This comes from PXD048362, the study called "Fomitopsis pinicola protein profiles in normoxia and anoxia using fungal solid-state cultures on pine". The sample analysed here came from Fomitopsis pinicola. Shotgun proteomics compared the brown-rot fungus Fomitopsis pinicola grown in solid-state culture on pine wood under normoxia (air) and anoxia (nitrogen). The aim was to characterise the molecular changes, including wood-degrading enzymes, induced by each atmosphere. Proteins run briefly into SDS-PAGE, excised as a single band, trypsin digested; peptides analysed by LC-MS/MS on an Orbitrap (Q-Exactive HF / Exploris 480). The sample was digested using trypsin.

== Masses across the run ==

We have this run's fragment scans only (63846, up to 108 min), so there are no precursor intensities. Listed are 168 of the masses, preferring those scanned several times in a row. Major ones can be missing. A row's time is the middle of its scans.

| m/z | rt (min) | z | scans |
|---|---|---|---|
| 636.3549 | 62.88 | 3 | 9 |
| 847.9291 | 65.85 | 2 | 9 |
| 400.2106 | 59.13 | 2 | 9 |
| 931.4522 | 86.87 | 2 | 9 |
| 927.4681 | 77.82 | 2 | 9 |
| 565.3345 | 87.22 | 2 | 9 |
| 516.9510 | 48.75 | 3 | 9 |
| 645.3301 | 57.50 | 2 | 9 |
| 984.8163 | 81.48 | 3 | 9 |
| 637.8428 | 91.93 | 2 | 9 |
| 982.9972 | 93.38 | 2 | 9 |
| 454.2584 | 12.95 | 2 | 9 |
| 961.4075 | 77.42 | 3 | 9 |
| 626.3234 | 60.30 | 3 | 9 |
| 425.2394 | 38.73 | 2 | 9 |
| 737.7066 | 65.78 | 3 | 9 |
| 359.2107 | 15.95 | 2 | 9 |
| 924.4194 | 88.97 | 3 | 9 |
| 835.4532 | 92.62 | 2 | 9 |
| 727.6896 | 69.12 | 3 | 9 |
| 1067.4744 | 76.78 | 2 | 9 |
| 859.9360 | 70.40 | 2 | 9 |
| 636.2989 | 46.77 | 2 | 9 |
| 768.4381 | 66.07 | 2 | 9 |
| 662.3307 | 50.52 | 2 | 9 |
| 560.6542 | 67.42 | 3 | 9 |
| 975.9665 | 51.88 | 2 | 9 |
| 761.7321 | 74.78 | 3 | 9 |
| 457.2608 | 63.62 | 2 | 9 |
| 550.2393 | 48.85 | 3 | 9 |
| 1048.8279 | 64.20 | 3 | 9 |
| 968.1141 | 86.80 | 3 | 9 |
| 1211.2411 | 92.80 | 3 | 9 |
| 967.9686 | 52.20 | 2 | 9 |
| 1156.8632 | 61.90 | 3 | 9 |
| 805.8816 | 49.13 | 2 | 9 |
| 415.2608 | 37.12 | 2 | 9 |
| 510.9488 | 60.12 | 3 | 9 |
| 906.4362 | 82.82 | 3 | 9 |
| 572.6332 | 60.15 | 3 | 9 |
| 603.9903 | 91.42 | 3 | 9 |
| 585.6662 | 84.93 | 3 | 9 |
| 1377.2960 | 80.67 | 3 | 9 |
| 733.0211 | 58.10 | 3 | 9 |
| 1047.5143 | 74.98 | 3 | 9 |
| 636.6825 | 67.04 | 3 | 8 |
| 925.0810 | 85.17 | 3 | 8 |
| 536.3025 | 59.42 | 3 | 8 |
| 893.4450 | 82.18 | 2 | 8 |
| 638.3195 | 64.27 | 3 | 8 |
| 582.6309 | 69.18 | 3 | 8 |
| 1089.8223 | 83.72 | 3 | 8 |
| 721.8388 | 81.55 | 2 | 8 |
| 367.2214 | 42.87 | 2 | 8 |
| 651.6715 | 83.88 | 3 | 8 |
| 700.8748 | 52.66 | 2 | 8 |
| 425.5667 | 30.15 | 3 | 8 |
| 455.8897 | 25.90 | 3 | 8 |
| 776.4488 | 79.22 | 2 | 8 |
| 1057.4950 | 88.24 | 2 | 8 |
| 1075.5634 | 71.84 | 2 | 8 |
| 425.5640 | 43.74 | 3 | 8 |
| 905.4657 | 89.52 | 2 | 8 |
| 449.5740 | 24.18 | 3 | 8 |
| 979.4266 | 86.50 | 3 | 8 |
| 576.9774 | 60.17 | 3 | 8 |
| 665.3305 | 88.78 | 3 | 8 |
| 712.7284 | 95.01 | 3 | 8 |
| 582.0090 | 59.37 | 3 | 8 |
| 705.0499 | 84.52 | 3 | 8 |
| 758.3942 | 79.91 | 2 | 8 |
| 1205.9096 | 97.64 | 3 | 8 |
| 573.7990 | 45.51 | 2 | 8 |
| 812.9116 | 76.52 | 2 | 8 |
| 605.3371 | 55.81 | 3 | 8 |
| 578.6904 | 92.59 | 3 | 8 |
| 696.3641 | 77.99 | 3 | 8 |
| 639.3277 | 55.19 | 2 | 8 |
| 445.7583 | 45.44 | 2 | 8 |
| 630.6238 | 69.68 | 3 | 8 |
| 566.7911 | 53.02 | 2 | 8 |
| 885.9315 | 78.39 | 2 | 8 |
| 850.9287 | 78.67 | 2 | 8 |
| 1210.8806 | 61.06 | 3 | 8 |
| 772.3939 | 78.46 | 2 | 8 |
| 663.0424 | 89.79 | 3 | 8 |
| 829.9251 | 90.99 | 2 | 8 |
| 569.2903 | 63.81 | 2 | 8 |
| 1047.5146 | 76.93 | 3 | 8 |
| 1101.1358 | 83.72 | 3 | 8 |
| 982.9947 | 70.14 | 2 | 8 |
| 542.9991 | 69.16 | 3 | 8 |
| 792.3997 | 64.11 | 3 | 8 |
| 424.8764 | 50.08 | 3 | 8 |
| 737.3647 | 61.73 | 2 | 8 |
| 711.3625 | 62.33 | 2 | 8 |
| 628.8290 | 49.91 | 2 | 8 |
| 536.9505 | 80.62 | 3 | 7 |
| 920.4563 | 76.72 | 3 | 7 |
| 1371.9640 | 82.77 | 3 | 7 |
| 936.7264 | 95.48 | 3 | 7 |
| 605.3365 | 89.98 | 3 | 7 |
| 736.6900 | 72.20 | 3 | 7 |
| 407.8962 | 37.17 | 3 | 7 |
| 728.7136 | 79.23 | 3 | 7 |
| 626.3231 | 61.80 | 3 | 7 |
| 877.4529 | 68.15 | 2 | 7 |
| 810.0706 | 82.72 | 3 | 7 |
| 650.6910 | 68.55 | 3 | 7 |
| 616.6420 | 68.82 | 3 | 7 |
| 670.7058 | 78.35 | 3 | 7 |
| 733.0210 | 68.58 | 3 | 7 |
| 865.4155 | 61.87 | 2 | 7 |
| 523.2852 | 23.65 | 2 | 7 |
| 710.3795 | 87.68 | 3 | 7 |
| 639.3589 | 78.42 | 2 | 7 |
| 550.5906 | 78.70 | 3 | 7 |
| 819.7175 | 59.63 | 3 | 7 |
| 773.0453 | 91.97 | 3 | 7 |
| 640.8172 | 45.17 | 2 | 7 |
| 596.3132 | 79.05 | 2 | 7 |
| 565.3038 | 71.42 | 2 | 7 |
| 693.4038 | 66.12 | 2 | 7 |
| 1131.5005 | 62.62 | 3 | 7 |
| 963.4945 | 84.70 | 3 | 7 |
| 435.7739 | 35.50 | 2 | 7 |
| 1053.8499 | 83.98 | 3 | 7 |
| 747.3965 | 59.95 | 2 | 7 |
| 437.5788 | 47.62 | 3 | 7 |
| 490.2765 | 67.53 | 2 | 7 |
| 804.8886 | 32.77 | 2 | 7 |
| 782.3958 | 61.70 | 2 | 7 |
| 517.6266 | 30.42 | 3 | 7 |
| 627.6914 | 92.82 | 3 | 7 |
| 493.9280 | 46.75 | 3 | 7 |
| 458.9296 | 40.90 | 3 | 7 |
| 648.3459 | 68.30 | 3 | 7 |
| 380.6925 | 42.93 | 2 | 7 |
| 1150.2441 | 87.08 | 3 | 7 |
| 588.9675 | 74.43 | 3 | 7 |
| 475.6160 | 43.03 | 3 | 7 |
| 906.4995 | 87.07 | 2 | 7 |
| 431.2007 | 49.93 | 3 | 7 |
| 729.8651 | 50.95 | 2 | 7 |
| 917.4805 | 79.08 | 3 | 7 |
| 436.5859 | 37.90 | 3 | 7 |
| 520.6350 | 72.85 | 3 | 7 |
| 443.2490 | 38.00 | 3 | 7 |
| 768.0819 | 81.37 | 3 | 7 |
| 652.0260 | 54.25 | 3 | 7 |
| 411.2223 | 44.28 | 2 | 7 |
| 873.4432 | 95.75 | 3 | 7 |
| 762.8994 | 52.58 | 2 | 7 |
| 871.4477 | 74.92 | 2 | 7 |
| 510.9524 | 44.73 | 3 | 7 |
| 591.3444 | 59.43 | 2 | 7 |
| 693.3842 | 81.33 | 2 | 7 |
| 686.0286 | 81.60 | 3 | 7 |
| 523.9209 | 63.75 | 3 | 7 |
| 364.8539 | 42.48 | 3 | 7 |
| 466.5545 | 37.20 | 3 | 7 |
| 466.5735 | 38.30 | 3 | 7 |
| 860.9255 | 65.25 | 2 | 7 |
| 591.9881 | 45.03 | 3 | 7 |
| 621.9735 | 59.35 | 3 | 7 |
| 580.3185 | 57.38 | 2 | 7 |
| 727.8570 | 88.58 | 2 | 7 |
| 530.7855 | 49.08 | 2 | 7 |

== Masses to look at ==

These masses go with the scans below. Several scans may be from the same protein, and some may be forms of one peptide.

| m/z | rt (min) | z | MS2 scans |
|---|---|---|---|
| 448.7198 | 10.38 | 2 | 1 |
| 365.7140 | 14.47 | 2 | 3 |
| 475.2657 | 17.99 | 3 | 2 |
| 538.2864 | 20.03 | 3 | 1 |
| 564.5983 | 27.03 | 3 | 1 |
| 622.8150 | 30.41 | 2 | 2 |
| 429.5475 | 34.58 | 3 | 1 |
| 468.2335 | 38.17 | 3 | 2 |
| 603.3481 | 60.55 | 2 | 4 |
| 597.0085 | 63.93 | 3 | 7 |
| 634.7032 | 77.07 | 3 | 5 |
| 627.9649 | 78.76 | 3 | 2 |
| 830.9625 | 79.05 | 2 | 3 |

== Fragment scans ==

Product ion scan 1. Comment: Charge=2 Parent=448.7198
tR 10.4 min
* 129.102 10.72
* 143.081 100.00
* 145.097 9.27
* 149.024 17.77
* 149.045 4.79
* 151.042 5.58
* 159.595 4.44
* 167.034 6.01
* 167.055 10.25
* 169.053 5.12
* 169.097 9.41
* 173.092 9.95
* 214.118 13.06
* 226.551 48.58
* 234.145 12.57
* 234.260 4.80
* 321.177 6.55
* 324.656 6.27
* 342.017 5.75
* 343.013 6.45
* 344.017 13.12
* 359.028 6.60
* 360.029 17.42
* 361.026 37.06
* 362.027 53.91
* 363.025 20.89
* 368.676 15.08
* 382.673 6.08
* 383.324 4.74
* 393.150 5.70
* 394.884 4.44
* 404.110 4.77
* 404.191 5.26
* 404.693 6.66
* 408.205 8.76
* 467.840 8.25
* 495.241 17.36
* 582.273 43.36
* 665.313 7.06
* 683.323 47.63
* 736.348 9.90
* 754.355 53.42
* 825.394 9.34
Fragment assignments: y2 +SK 234.145 | y3 +S 321.177 | y4 +S 408.205 | y5 +S 495.241 | y6 +S 582.273 | y7 +T 683.323 | y8 +A 754.355 | y9 +A 825.394 | b2 +AA 143.081 | b3 +A 214.118 | y1-H2O 129.102 | y7-H2O 665.313 | y8-H2O 736.348 | y8-H2O++ 368.676 | y9-H2O++ 404.191 | int AT-CO 145.097 | int AT 173.092
Ranked matches: {"AAATSSSSSK": 0.99}

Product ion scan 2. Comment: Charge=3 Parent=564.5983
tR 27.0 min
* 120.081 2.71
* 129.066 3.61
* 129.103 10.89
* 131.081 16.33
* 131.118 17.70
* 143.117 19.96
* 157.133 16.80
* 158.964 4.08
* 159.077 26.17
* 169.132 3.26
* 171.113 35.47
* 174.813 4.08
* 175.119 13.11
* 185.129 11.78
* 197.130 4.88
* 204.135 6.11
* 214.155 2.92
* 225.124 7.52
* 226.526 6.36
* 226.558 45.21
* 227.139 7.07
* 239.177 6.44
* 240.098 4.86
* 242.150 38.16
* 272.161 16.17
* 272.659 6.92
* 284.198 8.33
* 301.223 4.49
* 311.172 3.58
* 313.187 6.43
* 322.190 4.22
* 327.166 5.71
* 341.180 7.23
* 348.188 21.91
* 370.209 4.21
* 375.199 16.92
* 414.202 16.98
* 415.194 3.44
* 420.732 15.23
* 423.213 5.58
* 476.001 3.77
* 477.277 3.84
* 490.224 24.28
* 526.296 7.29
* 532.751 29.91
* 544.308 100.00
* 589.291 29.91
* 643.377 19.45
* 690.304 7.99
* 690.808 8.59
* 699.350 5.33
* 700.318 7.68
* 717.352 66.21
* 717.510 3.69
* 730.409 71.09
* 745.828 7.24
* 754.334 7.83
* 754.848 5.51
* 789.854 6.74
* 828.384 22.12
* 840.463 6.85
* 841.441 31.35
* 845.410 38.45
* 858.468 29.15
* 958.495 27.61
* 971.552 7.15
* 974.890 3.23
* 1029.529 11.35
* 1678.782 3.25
Fragment assignments: y1 +R 175.119 | y2 +F 322.190 | y8++ 532.751 | y11++ +AED 690.304 | y12++ +Q 754.334 | y13++ +A 789.854 | b2 +LA 185.129 | b3 +Q 313.187 | y12-NH3++ 745.828 | a2 157.133 | immonium F 120.081 | y11++ isotope 690.808
Ranked matches: {"LAQAEDPARC[+57.0215]EEFR": 0.90}

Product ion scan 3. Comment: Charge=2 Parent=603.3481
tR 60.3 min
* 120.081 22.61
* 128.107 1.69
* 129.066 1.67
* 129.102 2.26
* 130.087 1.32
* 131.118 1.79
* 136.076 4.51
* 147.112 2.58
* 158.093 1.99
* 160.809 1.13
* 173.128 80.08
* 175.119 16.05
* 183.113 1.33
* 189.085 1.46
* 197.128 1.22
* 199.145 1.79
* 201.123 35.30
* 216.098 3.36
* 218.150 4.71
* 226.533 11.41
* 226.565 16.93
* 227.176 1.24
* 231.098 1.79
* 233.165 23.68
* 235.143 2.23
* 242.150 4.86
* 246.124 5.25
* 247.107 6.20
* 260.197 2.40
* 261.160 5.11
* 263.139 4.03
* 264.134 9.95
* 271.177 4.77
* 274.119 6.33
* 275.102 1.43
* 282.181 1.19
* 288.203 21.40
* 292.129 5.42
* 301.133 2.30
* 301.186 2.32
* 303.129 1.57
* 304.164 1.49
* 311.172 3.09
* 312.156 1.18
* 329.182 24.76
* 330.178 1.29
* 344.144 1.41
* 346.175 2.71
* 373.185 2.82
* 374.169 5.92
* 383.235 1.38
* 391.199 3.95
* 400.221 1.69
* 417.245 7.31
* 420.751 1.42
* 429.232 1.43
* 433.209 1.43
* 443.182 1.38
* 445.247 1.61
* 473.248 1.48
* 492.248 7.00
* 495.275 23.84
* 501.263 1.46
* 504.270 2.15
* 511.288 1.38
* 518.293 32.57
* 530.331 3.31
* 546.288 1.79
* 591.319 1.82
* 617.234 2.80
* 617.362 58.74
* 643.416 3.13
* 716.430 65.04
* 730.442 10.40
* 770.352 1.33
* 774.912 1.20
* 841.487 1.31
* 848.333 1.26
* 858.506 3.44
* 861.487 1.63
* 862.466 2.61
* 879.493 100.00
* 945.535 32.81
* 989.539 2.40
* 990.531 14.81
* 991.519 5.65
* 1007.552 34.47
Fragment assignments: y1 +R 175.119 | y2 +E 304.164 | y3 +I 417.245 | y4 +L 530.331 | y5 +I 643.416 | y6 +S 730.442 | y7 +Q 858.506 | y8 +S 945.535 | b2 +FI 261.160 | y1-NH3 158.093 | y3-NH3 400.221 | y7-NH3 841.487 | y7-H2O++ 420.751 | b3-H2O 330.178 | a2 233.165 | immonium F 120.081
Ranked matches: {"FISQSILIER": 0.99}

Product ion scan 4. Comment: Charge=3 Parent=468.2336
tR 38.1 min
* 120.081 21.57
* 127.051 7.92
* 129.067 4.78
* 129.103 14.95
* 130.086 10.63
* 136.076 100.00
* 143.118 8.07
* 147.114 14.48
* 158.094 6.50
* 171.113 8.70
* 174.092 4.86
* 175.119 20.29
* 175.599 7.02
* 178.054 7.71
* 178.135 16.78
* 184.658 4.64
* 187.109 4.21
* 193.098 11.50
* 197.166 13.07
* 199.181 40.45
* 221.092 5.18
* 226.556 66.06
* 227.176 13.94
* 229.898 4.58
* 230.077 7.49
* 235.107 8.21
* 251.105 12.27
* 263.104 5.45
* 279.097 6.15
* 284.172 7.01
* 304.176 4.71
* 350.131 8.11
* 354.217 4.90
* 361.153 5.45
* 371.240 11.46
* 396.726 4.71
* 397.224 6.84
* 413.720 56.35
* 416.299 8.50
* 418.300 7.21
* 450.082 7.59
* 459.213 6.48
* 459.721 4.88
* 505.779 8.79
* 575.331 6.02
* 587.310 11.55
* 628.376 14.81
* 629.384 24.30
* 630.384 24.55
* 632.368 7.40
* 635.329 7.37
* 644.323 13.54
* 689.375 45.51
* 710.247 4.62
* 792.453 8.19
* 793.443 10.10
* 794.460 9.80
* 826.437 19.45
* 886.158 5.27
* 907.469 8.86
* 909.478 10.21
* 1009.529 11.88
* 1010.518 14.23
Fragment assignments: y1 +R 175.119 | y3 +PV 371.240 | y5 +GF 575.331 | y7 +GG 689.375 | y8 +H 826.437 | y8++ 413.720 | y10++ +AI 505.779 | y11++ +Y 587.310 | b3 +GGD 230.077 | y1-NH3 158.094 | y3-NH3 354.217 | immonium F 120.081 | immonium Y 136.076
Ranked matches: {"GGDYAIHGGGFPVR": 0.99}

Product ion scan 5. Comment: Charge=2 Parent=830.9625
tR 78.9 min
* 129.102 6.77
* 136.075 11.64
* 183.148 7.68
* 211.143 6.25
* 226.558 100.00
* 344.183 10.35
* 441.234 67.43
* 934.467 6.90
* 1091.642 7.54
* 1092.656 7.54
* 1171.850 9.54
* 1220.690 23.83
Fragment assignments: y3 +PLD 344.183 | y4 +P 441.234 | b10 1091.642 | b11 +E 1220.690 | int PL-CO 183.148 | int PL 211.143
Ranked matches: {"KPLPDSVQILEPPLD": 0.60}

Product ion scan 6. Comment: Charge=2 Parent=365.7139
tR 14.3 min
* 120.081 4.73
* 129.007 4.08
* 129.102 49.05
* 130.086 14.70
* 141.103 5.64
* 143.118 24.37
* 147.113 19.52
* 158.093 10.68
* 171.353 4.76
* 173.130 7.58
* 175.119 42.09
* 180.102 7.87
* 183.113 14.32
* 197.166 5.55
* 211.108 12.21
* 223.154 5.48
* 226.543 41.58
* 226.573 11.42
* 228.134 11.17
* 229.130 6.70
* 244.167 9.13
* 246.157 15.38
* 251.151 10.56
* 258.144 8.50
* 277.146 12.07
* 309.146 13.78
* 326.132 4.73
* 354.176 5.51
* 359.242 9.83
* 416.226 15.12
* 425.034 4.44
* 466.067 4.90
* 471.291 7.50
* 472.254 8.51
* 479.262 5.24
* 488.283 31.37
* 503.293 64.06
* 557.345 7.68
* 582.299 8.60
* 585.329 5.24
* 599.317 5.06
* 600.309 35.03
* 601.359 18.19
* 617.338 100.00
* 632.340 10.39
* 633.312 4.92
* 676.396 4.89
Fragment assignments: y1 +R 175.119 | y2 +A 246.157 | y3 +L 359.242 | y5 +GS 503.293 | y6 +N 617.338 | b2 +IN 228.134 | y1-NH3 158.093 | y2-NH3 229.130 | y6-NH3 600.309 | b2-NH3 211.108 | b4-H2O 354.176 | int GSL 258.144
Ranked matches: {"INGSLAR": 0.85}

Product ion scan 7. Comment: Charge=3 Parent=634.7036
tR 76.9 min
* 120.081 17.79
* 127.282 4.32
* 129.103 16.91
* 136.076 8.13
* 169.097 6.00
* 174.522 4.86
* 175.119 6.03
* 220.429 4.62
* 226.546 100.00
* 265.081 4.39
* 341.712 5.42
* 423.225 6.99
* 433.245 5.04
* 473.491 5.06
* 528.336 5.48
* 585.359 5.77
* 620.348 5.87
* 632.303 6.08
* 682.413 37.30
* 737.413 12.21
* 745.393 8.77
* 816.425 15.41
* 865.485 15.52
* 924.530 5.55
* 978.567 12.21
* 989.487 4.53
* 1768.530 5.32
Fragment assignments: y5 585.359 | y6 +P 682.413 | y6++ 341.712 | y8 +LE 924.530 | b7 737.413 | b8 +Q 865.485 | b8++ 433.245 | b9 +I 978.567 | b6-H2O 620.348 | int PLPD 423.225
Ranked matches: {"KPLPDSVQILEPPLDKI": 0.90}

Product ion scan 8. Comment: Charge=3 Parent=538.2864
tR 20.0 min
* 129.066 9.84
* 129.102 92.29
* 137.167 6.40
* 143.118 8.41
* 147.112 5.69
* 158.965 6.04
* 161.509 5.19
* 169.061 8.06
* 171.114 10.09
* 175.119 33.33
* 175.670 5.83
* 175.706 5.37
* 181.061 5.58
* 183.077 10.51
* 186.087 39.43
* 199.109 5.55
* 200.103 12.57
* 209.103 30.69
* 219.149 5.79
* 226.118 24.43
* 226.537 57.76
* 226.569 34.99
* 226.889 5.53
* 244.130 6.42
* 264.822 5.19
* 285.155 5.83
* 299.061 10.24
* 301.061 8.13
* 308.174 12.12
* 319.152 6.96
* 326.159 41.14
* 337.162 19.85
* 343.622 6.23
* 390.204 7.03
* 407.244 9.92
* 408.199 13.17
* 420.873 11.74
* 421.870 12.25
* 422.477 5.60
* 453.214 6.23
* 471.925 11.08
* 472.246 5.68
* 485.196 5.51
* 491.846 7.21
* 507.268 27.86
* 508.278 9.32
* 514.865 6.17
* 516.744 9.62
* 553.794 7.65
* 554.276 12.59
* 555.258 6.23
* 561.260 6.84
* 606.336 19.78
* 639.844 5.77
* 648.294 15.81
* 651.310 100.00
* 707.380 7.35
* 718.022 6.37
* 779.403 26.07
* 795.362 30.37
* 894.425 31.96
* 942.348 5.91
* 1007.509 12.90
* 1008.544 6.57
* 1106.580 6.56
Fragment assignments: y1 +R 175.119 | y3 +YD 453.214 | y5 +PT 651.310 | y5++ 326.159 | y6 +K 779.403 | y6++ 390.204 | y7 +D 894.425 | y8 +L 1007.509 | y9 +V 1106.580 | y9++ 553.794 | y12++ +HAV 707.380 | y12+++ 471.925 | b2 +AQ 200.103 | b3 +H 337.162 | b4 +A 408.199 | b5 +V 507.268 | b6 +V 606.336 | b2-NH3 183.077 | b3-H2O 319.152 | int HAV 308.174 | int HAVV 407.244
Ranked matches: {"AQHAVVLDKPTYDR": 0.99}

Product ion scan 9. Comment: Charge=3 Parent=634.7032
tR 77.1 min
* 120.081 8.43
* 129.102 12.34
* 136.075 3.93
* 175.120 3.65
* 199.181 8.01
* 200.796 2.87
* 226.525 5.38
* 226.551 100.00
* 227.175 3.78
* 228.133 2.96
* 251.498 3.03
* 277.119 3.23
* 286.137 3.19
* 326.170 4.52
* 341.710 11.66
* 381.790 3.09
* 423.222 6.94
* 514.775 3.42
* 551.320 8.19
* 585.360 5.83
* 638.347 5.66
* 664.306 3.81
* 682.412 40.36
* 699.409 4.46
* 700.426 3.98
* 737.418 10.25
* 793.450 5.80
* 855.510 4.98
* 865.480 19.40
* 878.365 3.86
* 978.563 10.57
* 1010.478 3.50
The same precursor as scan 7 and at about the same time. Shared peaks include that scan's b7, b8, b9, y5, y6 and y6++.
Fragment assignments: y5 585.360 | y6 +P 682.412 | y6++ 341.710 | b5 551.320 | b6 +S 638.347 | b7 +V 737.418 | b8 +Q 865.480 | b9 +I 978.563 | y7-H2O 793.450 | int LPD 326.170 | int PLPD 423.222
Ranked matches: {"KPLPDSVQILEPPLDKI": 0.90}

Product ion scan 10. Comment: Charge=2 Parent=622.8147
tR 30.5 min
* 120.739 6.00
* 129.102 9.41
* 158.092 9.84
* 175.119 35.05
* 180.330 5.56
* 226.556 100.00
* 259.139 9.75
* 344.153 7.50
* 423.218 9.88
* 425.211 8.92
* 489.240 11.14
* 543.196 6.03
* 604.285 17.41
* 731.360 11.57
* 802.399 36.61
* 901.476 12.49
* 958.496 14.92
Fragment assignments: y1 +R 175.119 | y5 489.240 | y7 +EL 731.360 | y8 +A 802.399 | y9 +V 901.476 | y10 +G 958.496 | b5 344.153 | y1-NH3 158.092 | b6-H2O 425.211
Ranked matches: {"AGASGVAELGEAGR": 0.90}

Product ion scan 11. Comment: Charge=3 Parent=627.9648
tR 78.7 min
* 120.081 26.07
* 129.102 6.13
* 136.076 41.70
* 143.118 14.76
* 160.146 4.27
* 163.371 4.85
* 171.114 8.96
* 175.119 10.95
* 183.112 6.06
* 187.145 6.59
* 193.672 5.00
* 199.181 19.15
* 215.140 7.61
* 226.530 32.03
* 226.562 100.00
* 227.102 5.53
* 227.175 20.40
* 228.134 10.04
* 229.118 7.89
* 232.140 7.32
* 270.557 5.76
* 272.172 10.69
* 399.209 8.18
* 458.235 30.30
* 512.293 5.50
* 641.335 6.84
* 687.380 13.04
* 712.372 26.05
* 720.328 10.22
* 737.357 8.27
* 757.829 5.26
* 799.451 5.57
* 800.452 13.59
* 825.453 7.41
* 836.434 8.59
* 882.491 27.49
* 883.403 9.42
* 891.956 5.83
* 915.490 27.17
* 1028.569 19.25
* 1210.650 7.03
Fragment assignments: y1 +R 175.119 | y2 +G 232.140 | y4 +PE 458.235 | y6 +FD 720.328 | y7 +Y 883.403 | b6 737.357 | b7 +V 836.434 | immonium F 120.081 | immonium Y 136.076
Ranked matches: {"KFAQDFVYYFDPEGR": 0.99}

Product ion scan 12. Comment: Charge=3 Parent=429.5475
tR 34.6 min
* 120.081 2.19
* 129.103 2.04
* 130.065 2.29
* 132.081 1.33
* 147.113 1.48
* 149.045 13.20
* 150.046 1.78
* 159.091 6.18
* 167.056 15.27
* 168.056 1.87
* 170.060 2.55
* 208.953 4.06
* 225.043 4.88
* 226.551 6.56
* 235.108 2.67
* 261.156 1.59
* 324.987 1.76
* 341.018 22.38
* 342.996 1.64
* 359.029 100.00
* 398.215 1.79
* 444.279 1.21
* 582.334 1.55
Fragment assignments: y1 +K 147.113 | y2 +N 261.156 | y3 +H 398.215 | y5 +AL 582.334 | y1-H2O 129.103 | immonium W 159.091
Ranked matches: {"WGSSTWALHNK": 0.90}

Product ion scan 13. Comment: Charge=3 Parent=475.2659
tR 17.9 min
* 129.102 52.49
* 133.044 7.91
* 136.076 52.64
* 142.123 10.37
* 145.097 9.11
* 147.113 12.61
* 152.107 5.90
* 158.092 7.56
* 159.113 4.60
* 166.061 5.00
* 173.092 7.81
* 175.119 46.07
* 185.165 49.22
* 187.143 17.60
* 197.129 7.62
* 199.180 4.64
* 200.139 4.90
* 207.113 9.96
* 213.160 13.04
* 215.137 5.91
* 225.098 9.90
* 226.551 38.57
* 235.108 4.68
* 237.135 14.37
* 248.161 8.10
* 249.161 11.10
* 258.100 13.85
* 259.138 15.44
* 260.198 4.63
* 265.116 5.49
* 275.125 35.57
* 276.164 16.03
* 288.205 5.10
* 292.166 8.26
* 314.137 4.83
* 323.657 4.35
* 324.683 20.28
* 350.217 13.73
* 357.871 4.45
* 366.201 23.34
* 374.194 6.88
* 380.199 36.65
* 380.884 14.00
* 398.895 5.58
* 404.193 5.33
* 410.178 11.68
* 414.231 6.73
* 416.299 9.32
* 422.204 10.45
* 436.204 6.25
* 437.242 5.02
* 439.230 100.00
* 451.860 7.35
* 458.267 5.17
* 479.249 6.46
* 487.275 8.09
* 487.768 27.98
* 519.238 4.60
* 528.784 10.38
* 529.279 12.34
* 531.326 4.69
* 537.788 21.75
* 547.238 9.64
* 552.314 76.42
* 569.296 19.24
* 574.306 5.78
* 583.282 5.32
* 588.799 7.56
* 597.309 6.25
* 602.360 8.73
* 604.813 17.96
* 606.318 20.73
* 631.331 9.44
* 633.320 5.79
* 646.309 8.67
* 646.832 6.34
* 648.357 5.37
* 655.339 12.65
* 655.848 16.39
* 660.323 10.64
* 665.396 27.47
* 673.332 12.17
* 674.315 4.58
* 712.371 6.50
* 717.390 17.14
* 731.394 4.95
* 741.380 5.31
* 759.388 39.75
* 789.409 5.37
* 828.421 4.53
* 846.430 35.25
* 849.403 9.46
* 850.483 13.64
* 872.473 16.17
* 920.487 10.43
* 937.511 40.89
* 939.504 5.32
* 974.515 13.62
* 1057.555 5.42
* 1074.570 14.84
Fragment assignments: y1 +R 175.119 | y2 +T 276.164 | y3 +Y 439.230 | y4 +I 552.314 | y5 +L 665.396 | y7 +GQ 850.483 | y8 +S 937.511 | y9 +H 1074.570 | y9++ 537.788 | y10++ +H 606.318 | y11++ +V 655.848 | b2 +IV 213.160 | b3 +H 350.217 | b4 +H 487.275 | b5 +S 574.306 | b6 +G 631.331 | b7 +Q 759.388 | b7++ 380.199 | b8 +L 872.473 | y1-NH3 158.092 | y2-NH3 259.138 | y3-NH3 422.204 | y8-NH3 920.487 | y9-H2O++ 528.784 | y9-NH3++ 529.279 | y10-H2O++ 597.309 | b7-H2O 741.380 | a2 185.165 | a7 731.394 | int HS 225.098 | int VH 237.135 | int YT 265.116 | int HH 275.125 | int VHH 374.194 | int HSGQ 410.178 | immonium Y 136.076
Ranked matches: {"IVHHSGQLIYTR": 0.99}
Apparently also in the isolation window: LTAYKEDADKIR/3 at m/z 474.92, with b2 215.137 | y2 288.205 | y3 416.299 | y4 531.326 | y5 602.360 | y6 717.390 | y7 846.430

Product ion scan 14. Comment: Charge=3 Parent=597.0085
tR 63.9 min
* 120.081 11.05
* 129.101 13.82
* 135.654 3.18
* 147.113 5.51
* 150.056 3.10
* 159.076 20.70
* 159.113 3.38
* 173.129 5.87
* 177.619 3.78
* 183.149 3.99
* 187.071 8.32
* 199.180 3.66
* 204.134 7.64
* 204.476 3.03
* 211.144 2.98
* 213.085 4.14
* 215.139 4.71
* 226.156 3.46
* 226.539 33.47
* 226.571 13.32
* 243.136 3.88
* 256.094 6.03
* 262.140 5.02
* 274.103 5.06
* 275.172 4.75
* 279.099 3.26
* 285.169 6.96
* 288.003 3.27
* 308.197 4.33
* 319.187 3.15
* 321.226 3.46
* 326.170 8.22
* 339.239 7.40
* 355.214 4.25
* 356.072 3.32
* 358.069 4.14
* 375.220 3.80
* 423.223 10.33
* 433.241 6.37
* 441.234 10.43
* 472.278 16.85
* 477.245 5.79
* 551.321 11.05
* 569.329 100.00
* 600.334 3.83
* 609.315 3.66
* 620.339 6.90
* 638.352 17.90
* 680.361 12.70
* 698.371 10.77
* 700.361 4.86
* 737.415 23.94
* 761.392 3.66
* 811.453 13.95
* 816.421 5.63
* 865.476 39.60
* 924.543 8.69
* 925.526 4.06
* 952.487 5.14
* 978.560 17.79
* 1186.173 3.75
Against scan 9, the neutral mass is about 113.08 Da lighter. Recurring here: that scan's b5, b6, b7, b8 and b9. Shifted by that mass, divided by the ion's charge: that scan's y5 to 472.278 (y4 here), y6 to 569.329 (y5 here), y6++ to 285.169 (y5++ here).
Fragment assignments: y1 +K 147.113 | y2 +D 262.140 | y3 +L 375.220 | y4 +P 472.278 | y5 +P 569.329 | y5++ 285.169 | y6 +E 698.371 | y7 +L 811.453 | y8 +I 924.543 | b2 +KP 226.156 | b3 +L 339.239 | b5 +PD 551.321 | b6 +S 638.352 | b7 +V 737.415 | b8 +Q 865.476 | b8++ 433.241 | b9 +I 978.560 | y1-H2O 129.101 | y6-H2O 680.361 | b3-H2O 321.226 | b6-H2O 620.339 | int PL-CO 183.149 | int PL 211.144 | int PD 213.085 | int PLP 308.197 | int LPD 326.170 | int PLPD 423.223
Ranked matches: {"KPLPDSVQILEPPLDK": 0.99}
Apparently also in the isolation window: DASIFEAVHGSAPDIAGK/3 at m/z 595.63, with b2 187.071 | y2 204.134 | b3 274.103 | y3 275.172 | y6 600.334 | y10 952.487

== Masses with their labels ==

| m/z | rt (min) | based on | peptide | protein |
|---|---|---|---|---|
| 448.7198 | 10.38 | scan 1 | AAATSSSSSK | 40S ribosomal protein S25 (S8EII4) |
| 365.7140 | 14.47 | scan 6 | INGSLAR | 40S ribosomal protein S25 (S8EII4) |
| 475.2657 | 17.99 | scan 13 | IVHHSGQLIYTR | 40S ribosomal protein S25 (S8EII4) |
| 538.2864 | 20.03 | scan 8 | AQHAVVLDKPTYDR | 40S ribosomal protein S25 (S8EII4) |
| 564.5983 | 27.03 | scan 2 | LAQAEDPARC[+57.0215]EEFR | DUF2264 domain-containing protein (S8E1K3) |
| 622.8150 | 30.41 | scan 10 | AGASGVAELGEAGR | DUF2264 domain-containing protein (S8E1K3) |
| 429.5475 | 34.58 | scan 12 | WGSSTWALHNK | DUF967 domain protein (S8DXN3) |
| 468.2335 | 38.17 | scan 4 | GGDYAIHGGGFPVR | DUF967 domain protein (S8DXN3) |
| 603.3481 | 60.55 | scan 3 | FISQSILIER | 40S ribosomal protein S25 (S8EII4) |
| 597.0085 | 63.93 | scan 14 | KPLPDSVQILEPPLDK | 40S ribosomal protein S3 (A0A165UB57) |
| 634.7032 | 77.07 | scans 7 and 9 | KPLPDSVQILEPPLDKI | 40S ribosomal protein S3 (A0A165UB57) |
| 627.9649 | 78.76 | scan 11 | KFAQDFVYYFDPEGR | DUF2264 domain-containing protein (S8E1K3) |
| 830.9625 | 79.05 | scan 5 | KPLPDSVQILEPPLD (uncertain) | 40S ribosomal protein S3 (A0A165UB57), if the peptide is right |

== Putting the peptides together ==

- Scans 1, 3, 6, 8 and 13: 5 peptides of 40S ribosomal protein S25 (FOMPIDRAFT_1022498, S8EII4, Fomitopsis schrenkii). These scans cover residues 6-15, 31-44, 54-63, 66-72 and 87-98 of its 105 residues.
- Scans 2, 10 and 11: 3 peptides of DUF2264 domain-containing protein (FOMPIDRAFT_1061956, S8E1K3, Fomitopsis schrenkii). These scans cover residues 227-240, 245-259 and 552-565 of its 640 residues.
- Scans 4 and 12: 2 peptides of DUF967 domain protein (FOMPIDRAFT_1131654, S8DXN3, Fomitopsis schrenkii). These scans cover residues 92-102 and 120-133 of its 176 residues.
- Scans 7, 9 and 14: 2 peptides of 40S ribosomal protein S3 (DAEQUDRAFT_659328, A0A165UB57, Daedalea quercina). These scans cover residues 202-218 of its 262 residues. Scan 5 may belong here too.